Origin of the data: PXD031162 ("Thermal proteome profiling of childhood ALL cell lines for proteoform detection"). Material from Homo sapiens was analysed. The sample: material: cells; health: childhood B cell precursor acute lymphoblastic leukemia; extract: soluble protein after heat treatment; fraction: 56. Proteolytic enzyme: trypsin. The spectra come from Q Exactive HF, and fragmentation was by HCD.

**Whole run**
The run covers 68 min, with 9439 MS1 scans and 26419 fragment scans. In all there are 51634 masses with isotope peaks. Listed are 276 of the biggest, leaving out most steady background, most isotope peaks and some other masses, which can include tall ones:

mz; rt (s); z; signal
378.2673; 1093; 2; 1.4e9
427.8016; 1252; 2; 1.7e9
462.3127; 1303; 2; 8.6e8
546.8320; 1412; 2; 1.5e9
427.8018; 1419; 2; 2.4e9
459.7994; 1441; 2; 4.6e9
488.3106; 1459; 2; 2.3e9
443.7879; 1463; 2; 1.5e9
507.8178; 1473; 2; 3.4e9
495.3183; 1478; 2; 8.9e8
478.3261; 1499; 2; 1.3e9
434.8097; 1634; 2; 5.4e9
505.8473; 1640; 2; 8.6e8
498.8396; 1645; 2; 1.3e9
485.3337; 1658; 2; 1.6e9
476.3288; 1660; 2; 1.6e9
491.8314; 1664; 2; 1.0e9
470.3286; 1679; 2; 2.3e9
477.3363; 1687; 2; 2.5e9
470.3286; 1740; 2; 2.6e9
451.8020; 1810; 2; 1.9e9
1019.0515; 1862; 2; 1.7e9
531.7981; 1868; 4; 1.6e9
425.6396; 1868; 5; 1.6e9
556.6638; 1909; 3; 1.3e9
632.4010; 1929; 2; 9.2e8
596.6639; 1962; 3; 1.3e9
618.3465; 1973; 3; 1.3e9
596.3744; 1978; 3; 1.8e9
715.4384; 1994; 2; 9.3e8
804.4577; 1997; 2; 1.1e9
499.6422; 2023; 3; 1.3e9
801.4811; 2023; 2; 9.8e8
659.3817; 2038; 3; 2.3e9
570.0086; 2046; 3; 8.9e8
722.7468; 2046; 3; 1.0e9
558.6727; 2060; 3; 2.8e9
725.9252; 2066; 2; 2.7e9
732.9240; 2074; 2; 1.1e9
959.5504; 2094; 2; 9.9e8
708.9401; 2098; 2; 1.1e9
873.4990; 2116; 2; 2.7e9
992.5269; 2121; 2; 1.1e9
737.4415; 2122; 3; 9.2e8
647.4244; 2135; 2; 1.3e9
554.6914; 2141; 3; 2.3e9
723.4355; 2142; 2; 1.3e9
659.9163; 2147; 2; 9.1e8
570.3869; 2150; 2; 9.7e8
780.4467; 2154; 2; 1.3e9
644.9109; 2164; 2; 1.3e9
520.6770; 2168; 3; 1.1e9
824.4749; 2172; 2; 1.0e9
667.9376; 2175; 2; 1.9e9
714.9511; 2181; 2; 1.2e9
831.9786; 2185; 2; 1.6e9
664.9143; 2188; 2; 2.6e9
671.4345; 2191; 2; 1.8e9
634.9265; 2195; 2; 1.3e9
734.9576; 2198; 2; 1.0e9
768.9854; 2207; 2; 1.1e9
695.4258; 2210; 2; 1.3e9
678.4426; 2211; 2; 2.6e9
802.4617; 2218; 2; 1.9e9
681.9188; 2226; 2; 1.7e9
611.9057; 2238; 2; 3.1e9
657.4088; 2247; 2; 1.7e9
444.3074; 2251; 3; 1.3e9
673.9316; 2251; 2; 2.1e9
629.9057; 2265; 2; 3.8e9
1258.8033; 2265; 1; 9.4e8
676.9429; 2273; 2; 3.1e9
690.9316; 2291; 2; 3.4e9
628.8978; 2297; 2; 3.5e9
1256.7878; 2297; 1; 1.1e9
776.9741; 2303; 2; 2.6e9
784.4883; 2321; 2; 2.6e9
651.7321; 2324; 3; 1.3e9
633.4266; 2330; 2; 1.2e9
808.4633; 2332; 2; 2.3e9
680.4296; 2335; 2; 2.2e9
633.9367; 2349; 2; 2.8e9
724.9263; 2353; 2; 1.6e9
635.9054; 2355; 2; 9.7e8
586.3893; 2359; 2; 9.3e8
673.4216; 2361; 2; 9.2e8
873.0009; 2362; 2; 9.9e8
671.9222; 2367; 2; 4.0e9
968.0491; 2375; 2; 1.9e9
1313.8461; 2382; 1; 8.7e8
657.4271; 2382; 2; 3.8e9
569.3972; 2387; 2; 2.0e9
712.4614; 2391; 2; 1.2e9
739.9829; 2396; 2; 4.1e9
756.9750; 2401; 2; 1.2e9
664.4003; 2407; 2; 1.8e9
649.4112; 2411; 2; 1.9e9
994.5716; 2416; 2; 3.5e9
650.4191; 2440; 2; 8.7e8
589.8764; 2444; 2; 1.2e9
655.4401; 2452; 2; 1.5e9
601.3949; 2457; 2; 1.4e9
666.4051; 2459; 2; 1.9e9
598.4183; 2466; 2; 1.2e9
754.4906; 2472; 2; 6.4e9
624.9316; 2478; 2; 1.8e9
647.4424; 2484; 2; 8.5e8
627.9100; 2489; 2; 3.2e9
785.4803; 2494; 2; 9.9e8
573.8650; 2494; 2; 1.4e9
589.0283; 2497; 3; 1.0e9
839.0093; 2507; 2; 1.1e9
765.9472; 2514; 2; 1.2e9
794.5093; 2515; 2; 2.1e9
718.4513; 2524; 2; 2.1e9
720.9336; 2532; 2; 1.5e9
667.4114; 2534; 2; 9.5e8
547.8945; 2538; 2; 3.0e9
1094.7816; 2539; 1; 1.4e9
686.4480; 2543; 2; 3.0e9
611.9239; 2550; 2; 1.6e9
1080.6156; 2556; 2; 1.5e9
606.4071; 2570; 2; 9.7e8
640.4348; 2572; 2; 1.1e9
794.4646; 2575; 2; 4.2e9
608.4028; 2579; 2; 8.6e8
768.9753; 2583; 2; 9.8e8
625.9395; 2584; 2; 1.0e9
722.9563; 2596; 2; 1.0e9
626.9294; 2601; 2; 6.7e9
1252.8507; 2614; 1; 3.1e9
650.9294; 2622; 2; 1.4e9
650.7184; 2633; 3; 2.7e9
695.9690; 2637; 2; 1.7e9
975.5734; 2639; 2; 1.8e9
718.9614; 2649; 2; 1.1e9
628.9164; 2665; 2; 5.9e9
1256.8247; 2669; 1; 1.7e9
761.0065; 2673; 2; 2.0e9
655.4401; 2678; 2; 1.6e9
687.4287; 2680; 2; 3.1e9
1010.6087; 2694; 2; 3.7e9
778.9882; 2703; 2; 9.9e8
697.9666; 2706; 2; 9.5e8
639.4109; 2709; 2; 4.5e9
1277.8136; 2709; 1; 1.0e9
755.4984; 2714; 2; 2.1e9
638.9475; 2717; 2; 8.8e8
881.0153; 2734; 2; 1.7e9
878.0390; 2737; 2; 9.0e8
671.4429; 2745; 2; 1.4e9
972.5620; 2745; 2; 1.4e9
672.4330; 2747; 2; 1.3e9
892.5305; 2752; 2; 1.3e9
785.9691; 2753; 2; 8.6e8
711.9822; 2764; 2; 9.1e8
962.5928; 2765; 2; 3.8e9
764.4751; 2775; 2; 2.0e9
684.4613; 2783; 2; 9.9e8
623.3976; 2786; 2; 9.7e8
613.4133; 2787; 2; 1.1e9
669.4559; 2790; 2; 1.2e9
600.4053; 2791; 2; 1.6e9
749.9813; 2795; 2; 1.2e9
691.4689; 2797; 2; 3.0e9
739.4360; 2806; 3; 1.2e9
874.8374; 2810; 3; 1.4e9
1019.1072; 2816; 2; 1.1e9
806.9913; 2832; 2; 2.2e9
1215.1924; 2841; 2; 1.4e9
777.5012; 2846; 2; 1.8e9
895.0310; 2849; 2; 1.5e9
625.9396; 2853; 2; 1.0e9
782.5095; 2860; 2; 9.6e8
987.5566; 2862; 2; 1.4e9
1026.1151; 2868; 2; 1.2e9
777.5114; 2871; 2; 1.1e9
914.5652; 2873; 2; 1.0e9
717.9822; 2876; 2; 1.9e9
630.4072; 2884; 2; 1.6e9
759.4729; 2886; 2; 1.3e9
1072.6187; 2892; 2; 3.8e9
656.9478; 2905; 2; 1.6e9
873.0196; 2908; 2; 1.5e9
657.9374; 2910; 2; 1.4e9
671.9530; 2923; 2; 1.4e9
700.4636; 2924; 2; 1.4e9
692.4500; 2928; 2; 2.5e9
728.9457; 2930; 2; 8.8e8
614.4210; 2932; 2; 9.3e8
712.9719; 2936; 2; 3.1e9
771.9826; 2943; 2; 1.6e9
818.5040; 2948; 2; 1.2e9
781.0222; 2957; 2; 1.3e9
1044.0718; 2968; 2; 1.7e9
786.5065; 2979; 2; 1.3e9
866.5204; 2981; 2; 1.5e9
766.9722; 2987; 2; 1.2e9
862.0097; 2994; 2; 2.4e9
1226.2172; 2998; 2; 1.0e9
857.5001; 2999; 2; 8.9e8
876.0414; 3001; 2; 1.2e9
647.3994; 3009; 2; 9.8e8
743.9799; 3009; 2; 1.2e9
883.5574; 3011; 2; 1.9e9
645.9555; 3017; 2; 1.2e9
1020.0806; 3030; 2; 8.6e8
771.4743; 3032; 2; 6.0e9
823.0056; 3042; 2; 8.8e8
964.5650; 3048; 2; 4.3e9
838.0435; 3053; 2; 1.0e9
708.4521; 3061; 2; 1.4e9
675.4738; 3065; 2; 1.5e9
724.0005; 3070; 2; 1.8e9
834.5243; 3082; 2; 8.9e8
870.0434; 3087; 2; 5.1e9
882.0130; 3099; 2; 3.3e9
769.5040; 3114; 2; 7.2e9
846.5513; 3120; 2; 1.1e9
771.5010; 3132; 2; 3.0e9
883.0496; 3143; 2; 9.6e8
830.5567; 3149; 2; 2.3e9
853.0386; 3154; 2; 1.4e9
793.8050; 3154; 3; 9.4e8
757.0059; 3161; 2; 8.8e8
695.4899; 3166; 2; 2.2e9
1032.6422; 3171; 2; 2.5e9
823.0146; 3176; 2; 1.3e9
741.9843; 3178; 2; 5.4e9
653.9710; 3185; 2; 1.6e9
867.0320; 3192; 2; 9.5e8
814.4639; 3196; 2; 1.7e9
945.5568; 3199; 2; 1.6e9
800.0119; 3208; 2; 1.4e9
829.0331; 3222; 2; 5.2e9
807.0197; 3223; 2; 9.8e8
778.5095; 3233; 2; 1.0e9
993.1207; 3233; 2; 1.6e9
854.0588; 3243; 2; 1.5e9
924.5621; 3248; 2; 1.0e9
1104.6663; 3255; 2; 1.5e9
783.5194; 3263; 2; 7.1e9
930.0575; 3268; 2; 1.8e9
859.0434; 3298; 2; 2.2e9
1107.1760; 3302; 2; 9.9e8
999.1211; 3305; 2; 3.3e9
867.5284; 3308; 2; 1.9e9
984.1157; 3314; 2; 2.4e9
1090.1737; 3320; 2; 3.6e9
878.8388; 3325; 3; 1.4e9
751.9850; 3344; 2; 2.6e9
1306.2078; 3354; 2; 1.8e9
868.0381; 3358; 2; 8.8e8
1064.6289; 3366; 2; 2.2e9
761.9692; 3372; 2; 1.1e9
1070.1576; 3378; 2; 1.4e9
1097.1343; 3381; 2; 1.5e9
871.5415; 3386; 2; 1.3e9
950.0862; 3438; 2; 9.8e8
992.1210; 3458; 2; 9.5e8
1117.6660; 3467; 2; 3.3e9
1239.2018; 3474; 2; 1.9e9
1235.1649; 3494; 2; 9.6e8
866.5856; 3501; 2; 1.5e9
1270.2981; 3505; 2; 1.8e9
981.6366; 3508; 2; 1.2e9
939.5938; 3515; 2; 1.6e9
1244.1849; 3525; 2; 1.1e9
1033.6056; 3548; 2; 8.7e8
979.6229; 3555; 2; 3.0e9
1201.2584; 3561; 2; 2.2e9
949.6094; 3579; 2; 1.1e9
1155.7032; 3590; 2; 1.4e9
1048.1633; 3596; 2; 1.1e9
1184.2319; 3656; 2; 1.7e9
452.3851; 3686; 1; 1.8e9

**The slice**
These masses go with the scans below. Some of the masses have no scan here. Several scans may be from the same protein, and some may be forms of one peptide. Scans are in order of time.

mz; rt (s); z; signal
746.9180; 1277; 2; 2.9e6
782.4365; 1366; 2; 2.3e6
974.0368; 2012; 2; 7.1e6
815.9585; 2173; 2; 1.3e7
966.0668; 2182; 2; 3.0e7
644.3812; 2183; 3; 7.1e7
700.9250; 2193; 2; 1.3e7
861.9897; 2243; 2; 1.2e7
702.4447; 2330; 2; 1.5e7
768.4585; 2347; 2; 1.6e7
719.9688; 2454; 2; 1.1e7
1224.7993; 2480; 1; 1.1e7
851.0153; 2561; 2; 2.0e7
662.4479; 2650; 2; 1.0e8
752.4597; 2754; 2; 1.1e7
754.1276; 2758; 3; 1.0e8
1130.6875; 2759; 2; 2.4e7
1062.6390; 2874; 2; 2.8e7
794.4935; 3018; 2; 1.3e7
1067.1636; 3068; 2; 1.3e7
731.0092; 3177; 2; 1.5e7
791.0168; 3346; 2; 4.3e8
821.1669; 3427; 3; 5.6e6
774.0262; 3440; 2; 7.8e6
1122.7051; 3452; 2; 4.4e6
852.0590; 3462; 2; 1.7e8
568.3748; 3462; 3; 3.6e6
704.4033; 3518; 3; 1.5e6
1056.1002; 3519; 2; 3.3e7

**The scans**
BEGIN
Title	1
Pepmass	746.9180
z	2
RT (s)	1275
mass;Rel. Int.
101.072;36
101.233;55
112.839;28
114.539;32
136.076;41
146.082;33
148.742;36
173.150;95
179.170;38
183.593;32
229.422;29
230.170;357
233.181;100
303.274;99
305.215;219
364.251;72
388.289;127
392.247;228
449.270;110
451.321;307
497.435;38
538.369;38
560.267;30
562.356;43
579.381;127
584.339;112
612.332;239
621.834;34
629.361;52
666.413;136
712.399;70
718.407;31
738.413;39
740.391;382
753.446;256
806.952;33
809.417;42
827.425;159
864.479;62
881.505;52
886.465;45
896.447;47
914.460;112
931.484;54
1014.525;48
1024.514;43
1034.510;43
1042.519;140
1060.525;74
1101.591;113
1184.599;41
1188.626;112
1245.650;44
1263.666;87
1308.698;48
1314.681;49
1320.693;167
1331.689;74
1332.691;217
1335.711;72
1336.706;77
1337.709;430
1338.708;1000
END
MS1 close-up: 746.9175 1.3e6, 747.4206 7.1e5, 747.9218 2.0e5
What it could be:
* [TMTpro]-SGYQSSQK[TMTpro] [near certain, 99%]
Protein: Hepatoma-derived growth factor (HDGF, P51858)
Peak identities: {"740.39": "b4", "451.32": "y1", "753.45": "y4", "612.33": "b3", "392.25": "b1", "305.22": "intact tag", "827.43": "b5", "1042.52": "b7", "666.41": "y3", "579.38": "y2", "1101.59": "y7", "914.46": "b6", "584.34": "a3", "449.27": "b2", "364.25": "a1", "712.40": "a4", "864.48": "y5-NH3", "881.51": "y5", "1014.53": "a7", "896.45": "b6-H2O", "886.47": "a6", "562.36": "y2-NH3", "1024.51": "b7-H2O", "809.42": "b5-H2O", "136.08": "immonium Y", "738.41": "prec-NH3++", "101.07": "immonium Q"}

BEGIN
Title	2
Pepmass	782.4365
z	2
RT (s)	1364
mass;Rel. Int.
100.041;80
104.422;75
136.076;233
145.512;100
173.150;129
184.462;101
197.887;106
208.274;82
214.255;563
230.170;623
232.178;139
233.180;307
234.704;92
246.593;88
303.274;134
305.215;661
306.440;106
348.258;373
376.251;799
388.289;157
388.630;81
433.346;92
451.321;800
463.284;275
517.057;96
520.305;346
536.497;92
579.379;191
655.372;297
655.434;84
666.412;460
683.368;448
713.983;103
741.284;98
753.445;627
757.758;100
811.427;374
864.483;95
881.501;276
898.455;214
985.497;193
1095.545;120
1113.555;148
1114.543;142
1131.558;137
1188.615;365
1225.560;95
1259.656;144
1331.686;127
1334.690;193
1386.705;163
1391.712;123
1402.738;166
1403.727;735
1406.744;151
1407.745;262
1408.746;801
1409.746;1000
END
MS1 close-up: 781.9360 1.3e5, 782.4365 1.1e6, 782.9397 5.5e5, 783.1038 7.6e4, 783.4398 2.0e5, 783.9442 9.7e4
Against scan 1, this peptide measures about 71.04 Da heavier. Recurring here: scan 1's y1, y2, y3, y4 and y5. Moved by the same mass: that scan's b1 to 463.28 (b2 here), b2 to 520.31 (b3 here), b3 to 683.37 (b4 here), b4 to 811.43 (b5 here), b5 to 898.46 (b6 here).
What it could be:
* [TMTpro]-ASGYQSSQK[TMTpro] [near certain, 99%]
Protein: Hepatoma-derived growth factor (HDGF, P51858)
Peak identities: {"451.32": "y1", "376.25": "b1", "305.22": "intact tag", "753.45": "y4", "666.41": "y3", "683.37": "b4", "811.43": "b5", "348.26": "a1", "1188.62": "y8", "520.31": "b3", "655.37": "a4", "881.50": "y5", "463.28": "b2", "136.08": "immonium Y", "898.46": "b6", "985.50": "b7", "579.38": "y2", "1113.56": "b8", "1095.55": "b8-H2O", "864.48": "y5-NH3"}

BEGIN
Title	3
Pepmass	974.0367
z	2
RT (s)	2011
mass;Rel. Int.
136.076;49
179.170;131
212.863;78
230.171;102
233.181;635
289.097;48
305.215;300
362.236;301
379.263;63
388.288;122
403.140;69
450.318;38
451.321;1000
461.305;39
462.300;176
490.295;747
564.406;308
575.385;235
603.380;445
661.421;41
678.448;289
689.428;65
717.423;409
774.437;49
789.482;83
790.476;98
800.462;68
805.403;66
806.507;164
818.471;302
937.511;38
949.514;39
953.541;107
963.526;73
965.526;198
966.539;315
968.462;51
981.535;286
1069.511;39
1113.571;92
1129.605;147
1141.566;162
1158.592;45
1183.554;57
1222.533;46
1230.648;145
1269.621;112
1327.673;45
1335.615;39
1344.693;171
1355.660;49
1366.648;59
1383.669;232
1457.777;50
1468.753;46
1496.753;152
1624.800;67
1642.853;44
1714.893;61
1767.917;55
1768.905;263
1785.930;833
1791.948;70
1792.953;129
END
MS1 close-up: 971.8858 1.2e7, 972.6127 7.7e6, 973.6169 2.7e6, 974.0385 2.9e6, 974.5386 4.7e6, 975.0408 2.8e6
What it could be:
* [TMTpro]-GQINTYC[Carbamidomethyl]QNIK[TMTpro] [near certain, 99%]
Protein: Eukaryotic translation initiation factor 3 subunit H (EIF3H, O15372)
Peak identities: {"451.32": "y1", "490.30": "b2", "603.38": "b3", "717.42": "b4", "966.54": "y5", "564.41": "y2", "818.47": "b5", "362.24": "b1", "305.22": "intact tag", "678.45": "y3", "981.54": "b6", "575.39": "a3", "1383.67": "b9", "965.53": "prec-NH3++", "462.30": "a2", "1344.69": "y8", "806.51": "y4", "1141.57": "b7", "1496.75": "b10", "1129.61": "y6", "1230.65": "y7", "1269.62": "b8", "953.54": "a6", "790.48": "a5", "1113.57": "a7", "789.48": "y4-NH3", "963.53": "b6-H2O", "403.14": "internal C[Carbamidomethyl]QN", "800.46": "b5-H2O", "689.43": "a4", "1366.65": "b9-NH3", "1457.78": "y9", "136.08": "immonium Y", "289.10": "internal C[Carbamidomethyl]Q", "1468.75": "a10", "1327.67": "y8-NH3", "661.42": "y3-NH3", "949.51": "y5-NH3"}

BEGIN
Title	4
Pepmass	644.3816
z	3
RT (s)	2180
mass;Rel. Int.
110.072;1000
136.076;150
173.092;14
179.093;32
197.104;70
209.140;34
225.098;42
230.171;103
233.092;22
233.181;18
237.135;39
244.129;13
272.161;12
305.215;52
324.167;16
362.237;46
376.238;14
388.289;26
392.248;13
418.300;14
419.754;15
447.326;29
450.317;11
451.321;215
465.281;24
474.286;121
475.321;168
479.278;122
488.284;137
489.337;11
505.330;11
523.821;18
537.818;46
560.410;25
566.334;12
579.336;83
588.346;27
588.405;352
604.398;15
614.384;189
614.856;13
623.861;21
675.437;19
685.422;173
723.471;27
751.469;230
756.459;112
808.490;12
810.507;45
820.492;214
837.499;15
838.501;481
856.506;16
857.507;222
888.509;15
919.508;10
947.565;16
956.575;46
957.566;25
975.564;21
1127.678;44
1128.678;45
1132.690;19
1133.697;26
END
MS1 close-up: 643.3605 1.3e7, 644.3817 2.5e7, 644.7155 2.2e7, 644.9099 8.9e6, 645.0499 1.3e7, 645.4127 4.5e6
What it could be:
* [TMTpro]-GLIYSHVTAAYK[TMTpro] [near certain, 99%]
Protein: Cytoglobin (CYGB, Q8WWM9)
Peak identities: {"110.07": "immonium H", "838.50": "b5", "588.41": "b3", "751.47": "b4", "857.51": "y5", "451.32": "y1", "820.49": "b5-H2O", "614.38": "y2", "685.42": "y3", "475.32": "b2", "136.08": "immonium Y", "488.28": "b6++", "479.28": "b6-H2O++", "756.46": "y4", "579.34": "b8-H2O++", "197.10": "internal SH-CO", "305.22": "intact tag", "956.58": "y6", "537.82": "b7++", "362.24": "b1", "810.51": "a5", "225.10": "internal SH", "237.14": "internal HV", "209.14": "internal HV-CO", "447.33": "a2", "723.47": "a4", "588.35": "b8++", "560.41": "a3", "623.86": "b9++", "975.56": "b6", "947.57": "a6", "324.17": "internal SHV", "173.09": "internal TA", "614.86": "b9-H2O++", "244.13": "internal TAA", "272.16": "internal VTA"}

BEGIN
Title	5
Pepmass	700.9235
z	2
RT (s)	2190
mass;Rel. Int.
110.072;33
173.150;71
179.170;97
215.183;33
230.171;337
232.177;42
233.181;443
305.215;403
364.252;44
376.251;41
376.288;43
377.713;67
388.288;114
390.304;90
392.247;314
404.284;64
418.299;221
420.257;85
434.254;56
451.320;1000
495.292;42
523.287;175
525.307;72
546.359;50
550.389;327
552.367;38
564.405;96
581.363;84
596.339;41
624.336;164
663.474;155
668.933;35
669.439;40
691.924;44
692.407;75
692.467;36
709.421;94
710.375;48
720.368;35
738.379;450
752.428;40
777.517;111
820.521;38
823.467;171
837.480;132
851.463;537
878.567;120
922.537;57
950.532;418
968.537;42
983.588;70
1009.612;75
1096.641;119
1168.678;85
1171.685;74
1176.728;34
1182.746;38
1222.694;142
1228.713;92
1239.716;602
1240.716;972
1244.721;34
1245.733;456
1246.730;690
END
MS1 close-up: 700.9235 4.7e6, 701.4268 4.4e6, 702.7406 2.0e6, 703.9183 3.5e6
What it could be:
* [TMTpro]-SMTNLVK[TMTpro] [near certain, 99%]
Protein: Exportin-5 (XPO5, Q9HAV4)
Peak identities: {"451.32": "y1", "851.46": "b5", "738.38": "b4", "950.53": "b6", "305.22": "intact tag", "550.39": "y2", "392.25": "b1", "523.29": "b2", "823.47": "a5", "624.34": "b3", "663.47": "y3", "878.57": "y5", "777.52": "y4", "1009.61": "y6", "692.41": "prec-NH3++", "922.54": "a6", "364.25": "a1", "691.92": "prec-H2O++", "495.29": "a2", "596.34": "a3", "720.37": "b4-H2O"}

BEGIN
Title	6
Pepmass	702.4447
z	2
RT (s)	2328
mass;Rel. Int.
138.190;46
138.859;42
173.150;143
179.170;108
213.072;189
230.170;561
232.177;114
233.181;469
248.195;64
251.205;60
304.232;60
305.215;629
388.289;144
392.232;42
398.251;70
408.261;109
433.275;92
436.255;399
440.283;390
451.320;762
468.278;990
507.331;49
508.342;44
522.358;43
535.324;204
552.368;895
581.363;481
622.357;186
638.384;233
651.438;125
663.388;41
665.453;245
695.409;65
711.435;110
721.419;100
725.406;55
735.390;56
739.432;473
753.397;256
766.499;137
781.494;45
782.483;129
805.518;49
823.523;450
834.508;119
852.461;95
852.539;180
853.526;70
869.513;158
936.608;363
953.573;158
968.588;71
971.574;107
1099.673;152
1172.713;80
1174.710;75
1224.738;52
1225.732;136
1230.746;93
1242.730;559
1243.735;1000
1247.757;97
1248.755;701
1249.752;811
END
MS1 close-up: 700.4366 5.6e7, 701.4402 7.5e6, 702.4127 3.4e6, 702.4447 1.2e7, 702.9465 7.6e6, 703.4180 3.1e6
What it could be:
* [TMTpro]-YLGTITK[TMTpro] [near certain, 99%]
Protein: COP9 signalosome complex subunit 6 (COPS6, Q7L5N1)
Peak identities: {"468.28": "b1", "552.37": "y2", "451.32": "y1", "305.22": "intact tag", "581.36": "b2", "739.43": "b4", "823.52": "y5", "440.28": "a1", "936.61": "y6", "665.45": "y3", "638.38": "b3", "766.50": "y4", "834.51": "b5-H2O", "711.44": "a4", "721.42": "b4-H2O", "805.52": "y5-H2O"}

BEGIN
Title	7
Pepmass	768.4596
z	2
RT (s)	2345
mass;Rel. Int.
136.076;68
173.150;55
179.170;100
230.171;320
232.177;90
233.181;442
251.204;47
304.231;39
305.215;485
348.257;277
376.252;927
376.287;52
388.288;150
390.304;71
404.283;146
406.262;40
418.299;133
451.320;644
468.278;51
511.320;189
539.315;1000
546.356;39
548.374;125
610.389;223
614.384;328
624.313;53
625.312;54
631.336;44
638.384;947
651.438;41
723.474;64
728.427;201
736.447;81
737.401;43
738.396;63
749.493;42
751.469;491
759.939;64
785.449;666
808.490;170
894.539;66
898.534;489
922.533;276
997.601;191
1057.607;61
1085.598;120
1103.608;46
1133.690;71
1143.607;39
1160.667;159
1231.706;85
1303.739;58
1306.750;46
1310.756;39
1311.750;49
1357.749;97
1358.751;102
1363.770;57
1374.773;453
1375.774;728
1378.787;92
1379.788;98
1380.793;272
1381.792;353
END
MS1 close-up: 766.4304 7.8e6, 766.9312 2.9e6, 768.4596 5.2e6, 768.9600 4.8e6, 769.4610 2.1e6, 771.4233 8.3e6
What it could be:
* [TMTpro]-AYVLGNYK[TMTpro] [near certain, 99%]
Protein: RING finger protein unkempt homolog (UNK, Q9C0B0)
Peak identities: {"539.32": "b2", "638.38": "b3", "376.25": "b1", "785.45": "y4", "451.32": "y1", "751.47": "b4", "898.53": "y5", "305.22": "intact tag", "614.38": "y2", "348.26": "a1", "922.53": "b6", "610.39": "a3", "728.43": "y3", "997.60": "y6", "511.32": "a2", "808.49": "b5", "1160.67": "y7", "1085.60": "b7", "136.08": "immonium Y", "894.54": "a6", "723.47": "a4", "759.94": "prec-NH3++", "1057.61": "a7"}

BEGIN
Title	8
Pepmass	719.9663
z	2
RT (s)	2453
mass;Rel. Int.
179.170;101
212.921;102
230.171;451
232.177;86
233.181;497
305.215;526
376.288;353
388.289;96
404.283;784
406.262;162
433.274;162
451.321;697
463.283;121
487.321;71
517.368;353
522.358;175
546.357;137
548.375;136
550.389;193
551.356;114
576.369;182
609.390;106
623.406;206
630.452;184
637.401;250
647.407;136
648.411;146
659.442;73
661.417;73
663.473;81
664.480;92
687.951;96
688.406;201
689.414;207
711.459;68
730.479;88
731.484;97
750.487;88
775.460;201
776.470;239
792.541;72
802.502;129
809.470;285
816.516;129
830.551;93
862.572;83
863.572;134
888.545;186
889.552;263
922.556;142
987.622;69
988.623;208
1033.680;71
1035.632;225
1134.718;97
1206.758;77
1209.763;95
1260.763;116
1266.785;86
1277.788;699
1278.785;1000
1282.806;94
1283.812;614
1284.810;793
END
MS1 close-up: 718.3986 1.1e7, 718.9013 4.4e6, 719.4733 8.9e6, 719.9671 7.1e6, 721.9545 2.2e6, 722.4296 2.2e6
What it could be:
* [TMTpro]-TGIAQLVK[TMTpro] isolated at M+1 [very likely, 90%]
Protein: eIF-2-alpha kinase GCN2 (EIF2AK4, Q9P2K8)
Peak identities: {"451.32": "y1", "305.22": "intact tag", "889.55": "b6 isotope", "776.47": "b5 isotope", "988.62": "b7 isotope", "775.46": "b5", "550.39": "y2", "888.55": "b6", "576.37": "b3", "406.26": "b1", "648.41": "b4 isotope", "548.38": "a3", "647.41": "b4", "863.57": "y5 isotope", "463.28": "b2", "664.48": "y3 isotope", "862.57": "y5", "663.47": "y3", "987.62": "b7"}

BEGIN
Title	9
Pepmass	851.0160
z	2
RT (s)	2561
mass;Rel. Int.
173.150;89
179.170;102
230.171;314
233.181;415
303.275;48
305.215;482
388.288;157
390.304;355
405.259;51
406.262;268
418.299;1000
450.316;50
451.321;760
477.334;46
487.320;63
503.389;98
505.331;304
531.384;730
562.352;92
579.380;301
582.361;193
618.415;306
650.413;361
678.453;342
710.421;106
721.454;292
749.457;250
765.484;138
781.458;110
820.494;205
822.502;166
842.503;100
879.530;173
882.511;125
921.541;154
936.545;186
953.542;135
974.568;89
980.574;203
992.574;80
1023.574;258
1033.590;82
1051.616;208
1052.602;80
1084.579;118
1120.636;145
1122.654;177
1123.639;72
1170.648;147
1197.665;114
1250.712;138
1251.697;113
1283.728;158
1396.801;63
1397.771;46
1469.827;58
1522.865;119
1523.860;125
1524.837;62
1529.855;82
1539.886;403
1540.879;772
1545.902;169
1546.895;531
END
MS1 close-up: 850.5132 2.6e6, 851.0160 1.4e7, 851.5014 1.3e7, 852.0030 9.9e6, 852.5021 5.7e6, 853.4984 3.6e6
What it could be:
* [TMTpro]-LLFSNTAAQK[TMTpro] [near certain, 99%]
Protein: Paired amphipathic helix protein Sin3a (SIN3A, Q96ST3)
Peak identities: {"418.30": "b1", "451.32": "y1", "531.38": "b2", "305.22": "intact tag", "650.41": "y3", "390.30": "a1", "678.45": "b3", "579.38": "y2", "721.45": "y4", "1023.57": "y7", "1051.62": "b7", "980.57": "b6", "936.55": "y6", "1122.65": "b8", "879.53": "b5", "822.50": "y5", "1283.73": "y9", "1170.65": "y8", "765.48": "b4", "1250.71": "b9", "842.50": "prec-NH3++", "503.39": "a2", "562.35": "y2-NH3"}
Probable co-eluting peptide: [TMTpro]-TVLMATAQMK[TMTpro] (2+, m/z 851.50): b2 505.33, y2 582.36, b3 618.42, y3 710.42, b4 749.46, y4 781.46, b5 820.49, y5 882.51, b6 921.54, y6 953.54, b7 992.57, y7 1084.58, b8 1120.64, y8 1197.67

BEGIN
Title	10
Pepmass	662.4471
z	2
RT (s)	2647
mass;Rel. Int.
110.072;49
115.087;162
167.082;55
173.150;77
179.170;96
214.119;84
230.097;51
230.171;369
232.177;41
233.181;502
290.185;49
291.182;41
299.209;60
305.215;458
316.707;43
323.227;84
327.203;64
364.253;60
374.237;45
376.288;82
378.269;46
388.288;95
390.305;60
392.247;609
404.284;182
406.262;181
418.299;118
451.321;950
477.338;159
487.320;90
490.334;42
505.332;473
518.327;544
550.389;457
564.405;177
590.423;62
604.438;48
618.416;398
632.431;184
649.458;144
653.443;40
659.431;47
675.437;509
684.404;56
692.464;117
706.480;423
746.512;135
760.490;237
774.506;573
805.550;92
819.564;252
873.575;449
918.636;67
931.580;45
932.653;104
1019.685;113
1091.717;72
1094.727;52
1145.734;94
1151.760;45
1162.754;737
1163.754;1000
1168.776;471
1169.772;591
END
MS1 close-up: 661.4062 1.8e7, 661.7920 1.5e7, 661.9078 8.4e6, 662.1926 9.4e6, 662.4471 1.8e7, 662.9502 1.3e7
What it could be:
* [TMTpro]-SILGVVK[TMTpro] [near certain, 99%]
Protein: Exportin-5 (XPO5, Q9HAV4)
Peak identities: {"451.32": "y1", "392.25": "b1", "774.51": "b5", "675.44": "b4", "505.33": "b2", "305.22": "intact tag", "550.39": "y2", "873.58": "b6", "706.48": "y4", "618.42": "b3", "819.56": "y5", "632.43": "y3-NH3", "477.34": "a2", "649.46": "y3", "746.51": "a5", "932.65": "y6", "487.32": "b2-H2O", "590.42": "a3", "364.25": "a1", "653.44": "prec-H2O++"}

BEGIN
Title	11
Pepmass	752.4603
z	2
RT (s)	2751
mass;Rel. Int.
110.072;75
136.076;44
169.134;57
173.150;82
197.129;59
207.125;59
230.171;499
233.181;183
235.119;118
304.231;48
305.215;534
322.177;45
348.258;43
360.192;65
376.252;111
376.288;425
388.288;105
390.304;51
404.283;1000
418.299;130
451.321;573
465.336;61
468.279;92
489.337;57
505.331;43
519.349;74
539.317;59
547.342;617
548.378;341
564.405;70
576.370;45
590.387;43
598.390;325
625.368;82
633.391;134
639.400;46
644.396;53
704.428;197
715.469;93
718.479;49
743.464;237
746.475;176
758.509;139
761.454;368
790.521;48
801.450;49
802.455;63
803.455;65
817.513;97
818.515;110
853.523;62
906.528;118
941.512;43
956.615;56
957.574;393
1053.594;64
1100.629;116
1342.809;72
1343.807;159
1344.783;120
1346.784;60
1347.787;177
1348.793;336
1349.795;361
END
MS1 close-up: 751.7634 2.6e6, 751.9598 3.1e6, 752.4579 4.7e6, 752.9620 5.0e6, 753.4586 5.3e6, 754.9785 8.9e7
What it could be:
* [TMTpro]-VE[Methyl]PVYFK[TMTpro] [very likely, 90%]
Protein: Cytoglobin (CYGB, Q8WWM9)
Peak identities: {"404.28": "b1", "547.34": "b2", "451.32": "y1", "305.22": "intact tag", "376.29": "a1", "957.57": "y5", "761.45": "y3", "598.39": "y2", "743.46": "b4", "906.53": "b5", "1100.63": "y6", "715.47": "a4", "519.35": "a2", "360.19": "internal PVY", "1053.59": "b6", "197.13": "internal PV", "169.13": "internal PV-CO", "644.40": "b3", "136.08": "immonium Y"}

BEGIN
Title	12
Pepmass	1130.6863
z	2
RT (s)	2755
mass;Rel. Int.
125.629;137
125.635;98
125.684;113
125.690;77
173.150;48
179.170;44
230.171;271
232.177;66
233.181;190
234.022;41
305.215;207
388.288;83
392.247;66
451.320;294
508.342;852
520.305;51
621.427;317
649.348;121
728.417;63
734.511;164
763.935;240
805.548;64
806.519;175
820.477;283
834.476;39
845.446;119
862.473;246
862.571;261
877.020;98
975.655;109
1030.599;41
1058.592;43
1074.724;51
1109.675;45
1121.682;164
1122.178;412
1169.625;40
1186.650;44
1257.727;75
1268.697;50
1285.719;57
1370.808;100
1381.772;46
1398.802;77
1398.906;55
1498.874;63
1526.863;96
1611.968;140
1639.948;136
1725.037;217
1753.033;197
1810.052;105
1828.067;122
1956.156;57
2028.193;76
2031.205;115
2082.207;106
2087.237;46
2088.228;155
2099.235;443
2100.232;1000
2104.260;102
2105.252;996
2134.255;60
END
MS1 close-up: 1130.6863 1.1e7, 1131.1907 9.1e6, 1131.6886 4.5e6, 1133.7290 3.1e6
What it could be:
* [TMTpro]-SQEGRPVQVIGALIGK[TMTpro] [near certain, 99%]
Protein: COP9 signalosome complex subunit 6 (COPS6, Q7L5N1)
Peak identities: {"508.34": "y2", "1122.18": "prec-NH3++", "621.43": "y3", "451.32": "y1", "820.48": "b13++", "862.57": "y6", "862.47": "b5", "763.94": "b12++", "1725.04": "a14", "305.22": "intact tag", "1753.03": "b14", "806.52": "y13++", "734.51": "y4", "1121.68": "prec-H2O++", "1639.95": "b13", "649.35": "b3", "845.45": "b5-NH3", "975.66": "y7", "1810.05": "b15", "1370.81": "a10", "877.02": "b14++", "1526.86": "b12", "1398.80": "b10", "1257.73": "a9", "392.25": "b1", "805.55": "y5", "728.42": "b11++", "1498.87": "a12", "1285.72": "b9", "1398.91": "y11", "1074.72": "y8", "520.31": "b2", "1268.70": "b9-NH3", "1381.77": "b10-NH3", "1186.65": "b8", "1058.59": "b7", "1030.60": "a7", "1169.63": "b8-NH3", "834.48": "a5"}

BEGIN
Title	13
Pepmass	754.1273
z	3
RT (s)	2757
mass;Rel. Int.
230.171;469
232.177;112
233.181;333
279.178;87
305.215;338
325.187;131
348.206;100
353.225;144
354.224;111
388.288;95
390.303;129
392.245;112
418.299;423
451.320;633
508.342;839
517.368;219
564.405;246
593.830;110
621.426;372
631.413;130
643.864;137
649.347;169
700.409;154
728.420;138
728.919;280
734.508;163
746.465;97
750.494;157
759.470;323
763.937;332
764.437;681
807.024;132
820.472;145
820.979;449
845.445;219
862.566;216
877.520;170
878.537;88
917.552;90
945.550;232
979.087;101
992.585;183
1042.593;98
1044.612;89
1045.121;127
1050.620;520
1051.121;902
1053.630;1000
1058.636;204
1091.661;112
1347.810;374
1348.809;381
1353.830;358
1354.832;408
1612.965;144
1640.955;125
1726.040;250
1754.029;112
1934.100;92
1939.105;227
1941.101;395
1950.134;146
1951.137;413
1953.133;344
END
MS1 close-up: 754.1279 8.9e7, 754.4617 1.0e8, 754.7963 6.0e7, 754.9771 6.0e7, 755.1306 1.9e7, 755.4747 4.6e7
Same neutral mass as scan 12, in a different charge state and at about the same time. The peaks in common include scan 12's b11++, b12++, b13++, y1, y2, y3, y4 and y6.
What it could be:
* [TMTpro]-SQEGRPVQVIGALIGK[TMTpro] [near certain, 99%]
Protein: COP9 signalosome complex subunit 6 (COPS6, Q7L5N1)
Peak identities: {"508.34": "y2", "451.32": "y1", "621.43": "y3", "305.22": "intact tag", "763.94": "b12++", "845.45": "b5-NH3", "862.57": "y6", "649.35": "b3", "734.51": "y4", "820.47": "b13++", "728.42": "b11++", "325.19": "internal PVQ", "392.25": "b1", "593.83": "b8++"}
Probable co-eluting peptide: [TMTpro]-LVNQWIK[TMTpro] (2+, m/z 754.98): b2 517.37, y2 564.41, b3 631.41, b4 759.47, y4 878.54, b5 945.55, y5 992.59, b6 1058.64, y6 1091.66

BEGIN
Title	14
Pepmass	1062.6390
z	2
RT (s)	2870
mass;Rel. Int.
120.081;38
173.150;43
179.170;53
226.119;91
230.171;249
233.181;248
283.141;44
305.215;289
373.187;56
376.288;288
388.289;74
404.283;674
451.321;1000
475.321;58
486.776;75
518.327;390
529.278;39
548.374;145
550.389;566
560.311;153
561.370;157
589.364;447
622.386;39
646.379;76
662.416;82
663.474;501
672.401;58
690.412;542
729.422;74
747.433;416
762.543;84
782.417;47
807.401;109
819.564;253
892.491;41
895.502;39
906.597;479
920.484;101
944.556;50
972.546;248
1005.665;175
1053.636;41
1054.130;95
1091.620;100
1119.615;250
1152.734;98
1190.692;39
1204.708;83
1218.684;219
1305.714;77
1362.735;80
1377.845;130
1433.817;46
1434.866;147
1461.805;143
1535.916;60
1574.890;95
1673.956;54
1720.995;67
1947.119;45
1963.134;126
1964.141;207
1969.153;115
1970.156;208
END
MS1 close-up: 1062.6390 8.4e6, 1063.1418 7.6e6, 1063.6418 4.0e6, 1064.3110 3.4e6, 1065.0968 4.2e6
What it could be:
* [TMTpro]-VNATGPQFVSGVIVK[TMTpro] [near certain, 99%]
Protein: La-related protein 7 (LARP7, Q4G0J3)
Peak identities: {"451.32": "y1", "404.28": "b1", "550.39": "y2", "690.41": "b4", "663.47": "y3", "906.60": "y6", "589.36": "b3", "747.43": "b5", "518.33": "b2", "305.22": "intact tag", "376.29": "a1", "819.56": "y5", "1119.62": "b8", "972.55": "b7", "1218.68": "b9", "1005.67": "y7", "561.37": "a3", "1434.87": "y11", "1461.81": "b12", "1377.85": "y10", "1091.62": "a8", "1152.73": "y8", "1574.89": "b13", "1054.13": "prec-NH3++", "226.12": "internal PQ", "762.54": "y4", "662.42": "a4", "1362.74": "b11", "1305.71": "b10", "729.42": "b5-H2O", "1721.00": "y14", "1535.92": "y12", "672.40": "b4-H2O", "373.19": "internal PQF", "1673.96": "b14", "944.56": "a7", "1433.82": "a12", "283.14": "internal GPQ", "1053.64": "prec-H2O++", "1190.69": "a9", "120.08": "immonium F"}

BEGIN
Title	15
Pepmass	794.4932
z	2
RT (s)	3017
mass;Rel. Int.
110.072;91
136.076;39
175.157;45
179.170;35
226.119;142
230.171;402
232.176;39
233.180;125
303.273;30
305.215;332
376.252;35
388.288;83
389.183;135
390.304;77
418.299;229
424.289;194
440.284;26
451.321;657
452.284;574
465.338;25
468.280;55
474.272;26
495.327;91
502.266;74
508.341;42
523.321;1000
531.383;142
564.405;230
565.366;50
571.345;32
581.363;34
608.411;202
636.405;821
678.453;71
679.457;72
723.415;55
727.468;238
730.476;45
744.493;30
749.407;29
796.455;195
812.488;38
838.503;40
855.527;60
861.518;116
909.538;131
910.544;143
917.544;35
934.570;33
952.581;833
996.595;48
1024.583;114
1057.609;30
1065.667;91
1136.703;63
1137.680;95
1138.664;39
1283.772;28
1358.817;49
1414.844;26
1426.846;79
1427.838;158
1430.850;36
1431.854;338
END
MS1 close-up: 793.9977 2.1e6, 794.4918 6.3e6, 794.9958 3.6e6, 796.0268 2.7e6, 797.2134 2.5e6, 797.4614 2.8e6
What it could be:
* [TMTpro]-FALPQYLK[TMTpro] [near certain, 99%]
Protein: Alpha-S2-casein (CSN1S2, P02663, Bos taurus), a common contaminant
Peak identities: {"523.32": "b2", "952.58": "y5", "636.41": "b3", "451.32": "y1", "452.28": "b1", "305.22": "intact tag", "727.47": "y3", "564.41": "y2", "608.41": "a3", "424.29": "a1", "226.12": "internal PQ", "389.18": "internal PQY", "861.52": "b5", "1024.58": "b6", "495.33": "a2", "1065.67": "y6", "502.27": "internal LPQY", "1136.70": "y7", "855.53": "y4", "468.28": "y5-NH3++", "838.50": "y4-NH3", "136.08": "immonium Y"}

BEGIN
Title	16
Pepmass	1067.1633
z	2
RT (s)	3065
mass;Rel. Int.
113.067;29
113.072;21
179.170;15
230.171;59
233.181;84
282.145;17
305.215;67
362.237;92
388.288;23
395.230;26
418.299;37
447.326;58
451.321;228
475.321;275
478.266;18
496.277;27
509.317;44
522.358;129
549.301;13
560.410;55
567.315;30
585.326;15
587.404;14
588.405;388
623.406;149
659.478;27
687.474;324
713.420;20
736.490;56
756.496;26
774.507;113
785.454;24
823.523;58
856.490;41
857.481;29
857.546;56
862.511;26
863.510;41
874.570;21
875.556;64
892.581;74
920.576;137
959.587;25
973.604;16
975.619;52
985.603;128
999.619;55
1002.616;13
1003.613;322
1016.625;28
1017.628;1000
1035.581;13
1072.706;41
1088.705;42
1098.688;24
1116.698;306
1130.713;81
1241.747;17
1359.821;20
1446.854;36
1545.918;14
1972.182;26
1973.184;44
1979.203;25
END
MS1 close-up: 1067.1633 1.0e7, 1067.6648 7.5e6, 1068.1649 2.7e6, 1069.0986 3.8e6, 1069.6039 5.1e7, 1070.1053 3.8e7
What it could be:
* [TMTpro]-GLIVSTQLPPSLTAK[TMTpro] [near certain, 99%]
Protein: BLOC-3 complex member HPS4 (HPS4, Q9NQG7)
Peak identities: {"1017.63": "y7", "588.41": "b3", "687.47": "b4", "1003.61": "b7", "1116.70": "b8", "475.32": "b2", "451.32": "y1", "623.41": "y3", "920.58": "y6", "522.36": "y2", "985.60": "b7-H2O", "774.51": "b5", "362.24": "b1", "1130.71": "y8", "305.22": "intact tag", "875.56": "b6", "447.33": "a2", "823.52": "y5", "736.49": "y4", "857.55": "b6-H2O", "999.62": "y7-H2O", "560.41": "a3", "975.62": "a7", "509.32": "y7++", "1088.71": "a8", "1446.85": "y11", "567.32": "internal PPSLTA", "659.48": "a4", "496.28": "internal PPSLT", "756.50": "b5-H2O", "395.23": "internal LPPS", "1098.69": "b8-H2O", "1359.82": "y10", "282.15": "internal PPS", "1241.75": "y9-NH3", "1545.92": "y12"}

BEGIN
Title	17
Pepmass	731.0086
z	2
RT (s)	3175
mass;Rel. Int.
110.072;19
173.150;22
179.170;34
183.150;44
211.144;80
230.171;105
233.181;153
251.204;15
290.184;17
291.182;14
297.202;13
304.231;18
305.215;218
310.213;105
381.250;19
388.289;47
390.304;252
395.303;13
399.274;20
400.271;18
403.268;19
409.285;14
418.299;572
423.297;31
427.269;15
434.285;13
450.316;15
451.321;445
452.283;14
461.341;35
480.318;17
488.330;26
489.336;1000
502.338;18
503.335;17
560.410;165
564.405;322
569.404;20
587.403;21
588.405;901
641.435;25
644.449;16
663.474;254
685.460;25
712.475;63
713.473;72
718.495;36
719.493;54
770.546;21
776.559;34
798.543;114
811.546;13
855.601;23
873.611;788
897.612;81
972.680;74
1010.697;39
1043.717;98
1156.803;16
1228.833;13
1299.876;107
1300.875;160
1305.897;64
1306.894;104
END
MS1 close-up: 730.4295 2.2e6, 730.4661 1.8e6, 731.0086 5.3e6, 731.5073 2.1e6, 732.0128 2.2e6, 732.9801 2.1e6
What it could be:
* [TMTpro]-IAVPIVLK[TMTpro] [near certain, 99%]
Protein: Paired amphipathic helix protein Sin3a (SIN3A, Q96ST3)
Peak identities: {"489.34": "b2", "588.41": "b3", "873.61": "y5", "418.30": "b1", "451.32": "y1", "564.41": "y2", "663.47": "y3", "390.30": "a1", "305.22": "intact tag", "560.41": "a3", "798.54": "b5", "310.21": "internal VPI", "1043.72": "y7", "897.61": "b6", "211.14": "internal PI", "972.68": "y6", "183.15": "internal PI-CO", "1010.70": "b7", "461.34": "a2", "776.56": "y4", "423.30": "internal PIVL", "685.46": "b4", "770.55": "a5", "381.25": "internal AVPI", "409.29": "internal VPIV"}

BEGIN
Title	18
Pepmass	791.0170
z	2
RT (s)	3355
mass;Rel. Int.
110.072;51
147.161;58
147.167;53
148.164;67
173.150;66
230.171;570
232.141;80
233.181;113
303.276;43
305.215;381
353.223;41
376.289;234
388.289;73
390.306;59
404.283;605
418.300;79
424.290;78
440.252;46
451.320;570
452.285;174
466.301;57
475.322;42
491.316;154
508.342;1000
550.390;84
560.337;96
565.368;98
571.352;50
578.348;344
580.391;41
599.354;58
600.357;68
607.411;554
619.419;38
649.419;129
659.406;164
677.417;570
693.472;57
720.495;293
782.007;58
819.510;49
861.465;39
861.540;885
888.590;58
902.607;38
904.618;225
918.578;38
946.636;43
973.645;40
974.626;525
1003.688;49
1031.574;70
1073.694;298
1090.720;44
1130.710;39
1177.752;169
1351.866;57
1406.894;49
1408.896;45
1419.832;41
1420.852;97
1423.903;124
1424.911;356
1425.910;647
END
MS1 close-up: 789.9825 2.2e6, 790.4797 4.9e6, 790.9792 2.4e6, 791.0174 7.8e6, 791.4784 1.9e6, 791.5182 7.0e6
What it could be:
* [TMTpro]-VSSVLALVGK[TMTpro] [near certain, 99%]
Protein: Cytoglobin (CYGB, Q8WWM9)
Peak identities: {"508.34": "y2", "861.54": "b6", "404.28": "b1", "451.32": "y1", "677.42": "b4", "607.41": "y3", "974.63": "b7", "305.22": "intact tag", "578.35": "b3", "1073.69": "b8", "720.50": "y4", "376.29": "a1", "904.62": "y6", "1177.75": "y9", "659.41": "b4-H2O", "491.32": "b2", "649.42": "a4", "560.34": "b3-H2O", "782.01": "prec-H2O++", "1003.69": "y7", "1090.72": "y8", "1130.71": "b9"}

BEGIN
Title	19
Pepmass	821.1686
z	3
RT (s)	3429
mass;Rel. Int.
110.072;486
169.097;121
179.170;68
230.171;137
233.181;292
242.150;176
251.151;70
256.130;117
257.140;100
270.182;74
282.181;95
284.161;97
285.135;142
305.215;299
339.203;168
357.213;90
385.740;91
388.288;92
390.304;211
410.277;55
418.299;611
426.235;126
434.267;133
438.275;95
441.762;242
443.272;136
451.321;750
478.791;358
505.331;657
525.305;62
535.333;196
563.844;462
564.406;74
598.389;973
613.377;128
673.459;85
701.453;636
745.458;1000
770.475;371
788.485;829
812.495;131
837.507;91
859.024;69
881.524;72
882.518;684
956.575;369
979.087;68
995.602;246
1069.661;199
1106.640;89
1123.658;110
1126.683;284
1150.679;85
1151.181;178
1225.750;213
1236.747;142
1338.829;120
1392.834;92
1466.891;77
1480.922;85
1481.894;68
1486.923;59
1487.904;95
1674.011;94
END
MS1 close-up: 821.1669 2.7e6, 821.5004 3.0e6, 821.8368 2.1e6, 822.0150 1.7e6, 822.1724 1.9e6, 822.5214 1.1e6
What it could be:
* [TMTpro]-LSPVSPALGVLQLHFFK[TMTpro] [near certain, 99%]
Protein: tRNA wybutosine-synthesizing protein 4 (LCMT2, O60294)
Peak identities: {"745.46": "y3", "598.39": "y2", "788.49": "b5", "451.32": "y1", "882.52": "y4", "505.33": "b2", "701.45": "b4", "418.30": "b1", "110.07": "immonium H", "770.48": "b5-H2O", "956.58": "b7", "305.22": "intact tag", "1126.68": "b9", "995.60": "y5", "441.76": "y4++", "1225.75": "b10", "390.30": "a1", "1069.66": "b8", "242.15": "internal LQ", "339.20": "internal PALG", "285.14": "internal HF", "1236.75": "y7", "169.10": "internal PA", "1338.83": "b11", "256.13": "internal SPA", "1123.66": "y6", "257.14": "internal HF-CO", "284.16": "internal SPV", "438.28": "internal PALGV", "282.18": "internal PAL", "1674.01": "y12", "1392.83": "y9", "837.51": "y12++", "1106.64": "y6-NH3", "673.46": "a4", "1466.89": "b12", "270.18": "internal LGV", "251.15": "internal LH", "859.02": "b14++", "979.09": "y15++"}

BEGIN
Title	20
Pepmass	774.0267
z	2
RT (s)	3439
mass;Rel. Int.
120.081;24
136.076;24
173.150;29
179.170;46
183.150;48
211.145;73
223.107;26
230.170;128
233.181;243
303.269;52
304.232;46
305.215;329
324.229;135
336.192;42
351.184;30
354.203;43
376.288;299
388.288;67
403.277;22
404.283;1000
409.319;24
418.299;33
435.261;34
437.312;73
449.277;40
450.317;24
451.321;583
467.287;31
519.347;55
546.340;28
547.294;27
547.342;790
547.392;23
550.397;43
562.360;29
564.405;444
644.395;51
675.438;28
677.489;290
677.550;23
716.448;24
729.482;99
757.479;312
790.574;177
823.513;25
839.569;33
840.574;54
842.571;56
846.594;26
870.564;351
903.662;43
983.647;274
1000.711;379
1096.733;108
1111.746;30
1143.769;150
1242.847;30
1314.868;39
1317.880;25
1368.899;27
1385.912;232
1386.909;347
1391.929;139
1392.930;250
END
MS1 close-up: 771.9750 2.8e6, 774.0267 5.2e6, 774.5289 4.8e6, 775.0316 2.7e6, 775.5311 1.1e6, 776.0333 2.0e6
What it could be:
* [TMTpro]-VE[Methyl]PLLLLK[TMTpro] [very likely, 90%]
Protein: BLOC-3 complex member HPS4 (HPS4, Q9NQG7)
Peak identities: {"404.28": "b1", "547.34": "b2", "451.32": "y1", "564.41": "y2", "1000.71": "y6", "870.56": "b5", "305.22": "intact tag", "757.48": "b4", "376.29": "a1", "677.49": "y3", "983.65": "b6", "790.57": "y4", "1143.77": "y7", "324.23": "internal PLL", "1096.73": "b7", "729.48": "a4", "211.15": "internal PL", "437.31": "internal PLLL", "842.57": "a5", "519.35": "a2", "644.40": "b3", "183.15": "internal PL-CO", "354.20": "internal E[Methyl]PL", "550.40": "internal PLLLL", "903.66": "y5", "336.19": "internal E[Methyl]PL-H2O", "467.29": "internal E[Methyl]PLL"}

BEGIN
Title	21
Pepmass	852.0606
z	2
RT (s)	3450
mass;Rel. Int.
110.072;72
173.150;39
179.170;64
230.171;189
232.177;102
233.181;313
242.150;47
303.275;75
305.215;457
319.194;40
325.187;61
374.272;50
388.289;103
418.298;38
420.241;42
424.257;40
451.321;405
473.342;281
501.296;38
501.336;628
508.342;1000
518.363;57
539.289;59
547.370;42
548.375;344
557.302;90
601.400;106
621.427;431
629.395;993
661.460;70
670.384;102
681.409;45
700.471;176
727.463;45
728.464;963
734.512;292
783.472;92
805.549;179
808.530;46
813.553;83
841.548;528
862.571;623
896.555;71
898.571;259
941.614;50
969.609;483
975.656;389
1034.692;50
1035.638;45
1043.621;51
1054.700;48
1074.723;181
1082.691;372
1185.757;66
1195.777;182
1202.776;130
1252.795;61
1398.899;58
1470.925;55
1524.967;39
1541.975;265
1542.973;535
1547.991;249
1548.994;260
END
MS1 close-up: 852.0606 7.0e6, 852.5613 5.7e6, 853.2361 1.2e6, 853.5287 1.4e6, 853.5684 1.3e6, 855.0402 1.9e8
Relative to scan 12, the neutral mass is about 557.25 Da lighter. The peaks in common include that scan's y1, y2, y3, y4, y5, y6, y7 and y8. Shifted by that mass: scan 12's b7 to 501.34 (b2 here), b8 to 629.40 (b3 here), b9 to 728.46 (b4 here), b10 to 841.55 (b5 here), b12 to 969.61 (b7 here).
What it could be:
* [TMTpro]-PVQVIGALIGK[TMTpro] [near certain, 99%]
Protein: COP9 signalosome complex subunit 6 (COPS6, Q7L5N1)
Peak identities: {"508.34": "y2", "629.40": "b3", "728.46": "b4", "501.34": "b2", "862.57": "y6", "841.55": "b5", "969.61": "b7", "305.22": "intact tag", "621.43": "y3", "451.32": "y1", "975.66": "y7", "1082.69": "b8", "734.51": "y4", "473.34": "a2", "898.57": "b6", "1195.78": "b9", "1074.72": "y8", "805.55": "y5", "700.47": "a4", "1202.78": "y9", "601.40": "a3", "813.55": "a5", "1185.76": "y9-NH3", "1252.80": "b10", "941.61": "a7", "374.27": "a1", "1054.70": "a8", "242.15": "internal IGA"}

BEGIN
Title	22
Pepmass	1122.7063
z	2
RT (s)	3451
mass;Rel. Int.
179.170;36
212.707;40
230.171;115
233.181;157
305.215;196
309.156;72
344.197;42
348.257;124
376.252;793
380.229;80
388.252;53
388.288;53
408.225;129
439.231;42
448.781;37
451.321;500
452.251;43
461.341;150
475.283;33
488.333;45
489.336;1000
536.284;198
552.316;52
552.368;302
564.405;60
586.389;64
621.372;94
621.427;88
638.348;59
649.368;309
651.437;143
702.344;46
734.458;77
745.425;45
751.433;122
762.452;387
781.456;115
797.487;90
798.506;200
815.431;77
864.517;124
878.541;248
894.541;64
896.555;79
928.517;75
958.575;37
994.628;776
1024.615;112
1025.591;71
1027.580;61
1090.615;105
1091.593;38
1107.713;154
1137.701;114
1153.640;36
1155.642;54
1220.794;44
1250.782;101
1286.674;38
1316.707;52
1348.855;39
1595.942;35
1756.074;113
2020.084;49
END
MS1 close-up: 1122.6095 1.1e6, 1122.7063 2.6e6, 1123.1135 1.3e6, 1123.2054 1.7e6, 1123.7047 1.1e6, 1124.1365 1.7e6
What it could be:
* [TMTpro]-ALPPNVQIIPVFVTK[TMTpro] [near certain, 99%]
Protein: BLOC-3 complex member HPS4 (HPS4, Q9NQG7)
Peak identities: {"489.34": "b2", "376.25": "b1", "994.63": "y6", "451.32": "y1", "649.37": "internal PPNVQI", "552.37": "y2", "878.54": "y13++", "798.51": "y4", "536.28": "internal PPNVQ", "305.22": "intact tag", "1107.71": "y7", "461.34": "a2", "651.44": "y3", "408.23": "internal PPNV", "348.26": "a1", "1137.70": "b8", "1756.07": "y13", "1024.62": "b7", "1250.78": "b9", "797.49": "b5", "896.56": "b6", "309.16": "internal PPN", "586.39": "b3", "552.32": "internal PNVQI", "1220.79": "y8", "439.23": "internal PNVQ", "344.20": "internal PVF", "1348.86": "y9"}

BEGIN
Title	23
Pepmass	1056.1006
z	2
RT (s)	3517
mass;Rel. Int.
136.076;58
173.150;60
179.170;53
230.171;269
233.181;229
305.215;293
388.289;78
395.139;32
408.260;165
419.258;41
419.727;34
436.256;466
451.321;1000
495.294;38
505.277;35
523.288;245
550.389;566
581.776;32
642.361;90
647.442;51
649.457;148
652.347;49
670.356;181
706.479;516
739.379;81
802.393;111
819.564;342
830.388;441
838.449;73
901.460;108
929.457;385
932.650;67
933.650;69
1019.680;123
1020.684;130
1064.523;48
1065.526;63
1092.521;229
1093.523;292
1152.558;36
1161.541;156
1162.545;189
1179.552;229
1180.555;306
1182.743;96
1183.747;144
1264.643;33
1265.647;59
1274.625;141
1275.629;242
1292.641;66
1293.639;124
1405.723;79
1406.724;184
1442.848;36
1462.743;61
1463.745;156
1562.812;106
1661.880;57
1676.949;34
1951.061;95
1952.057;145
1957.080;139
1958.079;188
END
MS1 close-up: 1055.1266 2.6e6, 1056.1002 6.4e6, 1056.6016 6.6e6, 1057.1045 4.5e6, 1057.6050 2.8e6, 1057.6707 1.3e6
Against scan 10, the neutral mass is about 787.31 Da heavier. Shared peaks include that scan's y1, y2, y3, y4, y5 and y6. Moved by the same mass: that scan's b1 to 1179.55 (b7 here), b2 to 1292.64 (b8 here), b3 to 1405.72 (b9 here), b4 to 1462.74 (b10 here).
What it could be:
* [TMTpro]-MSFC[Carbamidomethyl]VYSILGVVK[TMTpro] [near certain, 99%]
Protein: Exportin-5 (XPO5, Q9HAV4)
Peak identities: {"451.32": "y1", "550.39": "y2", "706.48": "y4", "436.26": "b1", "830.39": "b4", "929.46": "b5", "819.56": "y5", "1180.56": "b7 isotope", "305.22": "intact tag", "1093.52": "b6 isotope", "523.29": "b2", "1179.55": "b7", "1092.52": "b6", "1162.55": "b7-H2O isotope", "670.36": "b3", "408.26": "a1", "1161.54": "b7-H2O", "649.46": "y3", "1274.63": "b8-H2O", "1020.68": "y7 isotope", "1019.68": "y7", "802.39": "a4", "901.46": "a5", "1182.74": "y8", "642.36": "a3", "1405.72": "b9", "933.65": "y6 isotope", "932.65": "y6", "1292.64": "b8", "1065.53": "a6 isotope", "1462.74": "b10", "136.08": "immonium Y", "652.35": "b3-H2O", "1064.52": "a6", "495.29": "a2", "505.28": "b2-H2O", "1264.64": "a8", "395.14": "internal SFC[Carbamidomethyl]"}

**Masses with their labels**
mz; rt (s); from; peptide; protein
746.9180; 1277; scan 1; [TMTpro]-SGYQSSQK[TMTpro]; HDGF
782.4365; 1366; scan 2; [TMTpro]-ASGYQSSQK[TMTpro]; HDGF
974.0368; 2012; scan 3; [TMTpro]-GQINTYC[Carbamidomethyl]QNIK[TMTpro]; EIF3H
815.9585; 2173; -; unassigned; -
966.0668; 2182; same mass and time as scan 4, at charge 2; [TMTpro]-GLIYSHVTAAYK[TMTpro]; CYGB
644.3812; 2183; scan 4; [TMTpro]-GLIYSHVTAAYK[TMTpro]; CYGB
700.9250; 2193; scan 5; [TMTpro]-SMTNLVK[TMTpro]; XPO5
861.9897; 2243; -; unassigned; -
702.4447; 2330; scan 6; [TMTpro]-YLGTITK[TMTpro]; COPS6
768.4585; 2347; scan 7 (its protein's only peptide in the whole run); [TMTpro]-AYVLGNYK[TMTpro]; UNK (rests on one peptide)
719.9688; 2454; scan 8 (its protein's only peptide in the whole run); [TMTpro]-TGIAQLVK[TMTpro] isolated at M+1; EIF2AK4 (rests on one peptide)
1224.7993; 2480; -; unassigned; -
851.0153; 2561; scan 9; [TMTpro]-LLFSNTAAQK[TMTpro]; SIN3A
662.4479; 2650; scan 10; [TMTpro]-SILGVVK[TMTpro]; XPO5
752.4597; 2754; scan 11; [TMTpro]-VE[Methyl]PVYFK[TMTpro]; CYGB
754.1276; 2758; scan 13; [TMTpro]-SQEGRPVQVIGALIGK[TMTpro]; COPS6
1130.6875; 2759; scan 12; [TMTpro]-SQEGRPVQVIGALIGK[TMTpro]; COPS6
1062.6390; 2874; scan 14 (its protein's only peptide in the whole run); [TMTpro]-VNATGPQFVSGVIVK[TMTpro]; LARP7 (rests on one peptide)
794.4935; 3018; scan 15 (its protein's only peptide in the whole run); [TMTpro]-FALPQYLK[TMTpro]; CSN1S2 of Bos taurus, a contaminant (rests on one peptide)
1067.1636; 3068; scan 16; [TMTpro]-GLIVSTQLPPSLTAK[TMTpro]; HPS4
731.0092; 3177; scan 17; [TMTpro]-IAVPIVLK[TMTpro]; SIN3A
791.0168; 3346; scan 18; [TMTpro]-VSSVLALVGK[TMTpro]; CYGB
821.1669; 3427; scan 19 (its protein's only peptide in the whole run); [TMTpro]-LSPVSPALGVLQLHFFK[TMTpro]; LCMT2 (rests on one peptide)
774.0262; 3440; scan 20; [TMTpro]-VE[Methyl]PLLLLK[TMTpro]; HPS4
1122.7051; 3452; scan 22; [TMTpro]-ALPPNVQIIPVFVTK[TMTpro]; HPS4
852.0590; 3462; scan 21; [TMTpro]-PVQVIGALIGK[TMTpro]; COPS6
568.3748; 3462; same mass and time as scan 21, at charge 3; [TMTpro]-PVQVIGALIGK[TMTpro]; COPS6
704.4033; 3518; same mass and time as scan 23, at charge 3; [TMTpro]-MSFC[Carbamidomethyl]VYSILGVVK[TMTpro]; XPO5
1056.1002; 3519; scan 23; [TMTpro]-MSFC[Carbamidomethyl]VYSILGVVK[TMTpro]; XPO5

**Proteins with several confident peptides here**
- Scans 1 and 2: 2 peptides of Hepatoma-derived growth factor (HDGF, P51858). These scans cover residues 97-105 of its 240 residues.
- Scans 4, 11 and 18: 3 peptides of Cytoglobin (CYGB, Q8WWM9). These scans cover residues 102-111, 119-125 and 156-167 of its 190 residues.
- Scans 5, 10 and 23: 3 peptides of Exportin-5 (XPO5, Q9HAV4). These scans cover residues 401-407 and 721-733 of its 1204 residues.
- Scans 6, 12, 13 and 21: 3 peptides of COP9 signalosome complex subunit 6 (COPS6, Q7L5N1). These scans cover residues 60-75 and 291-297 of its 327 residues.
- Scans 9 and 17: 2 peptides of Paired amphipathic helix protein Sin3a (SIN3A, Q96ST3). These scans cover residues 690-697 and 866-875 of its 1273 residues.
- Scans 16, 20 and 22: 3 peptides of BLOC-3 complex member HPS4 (HPS4, Q9NQG7). These scans cover residues 168-175, 198-212 and 238-252 of its 708 residues.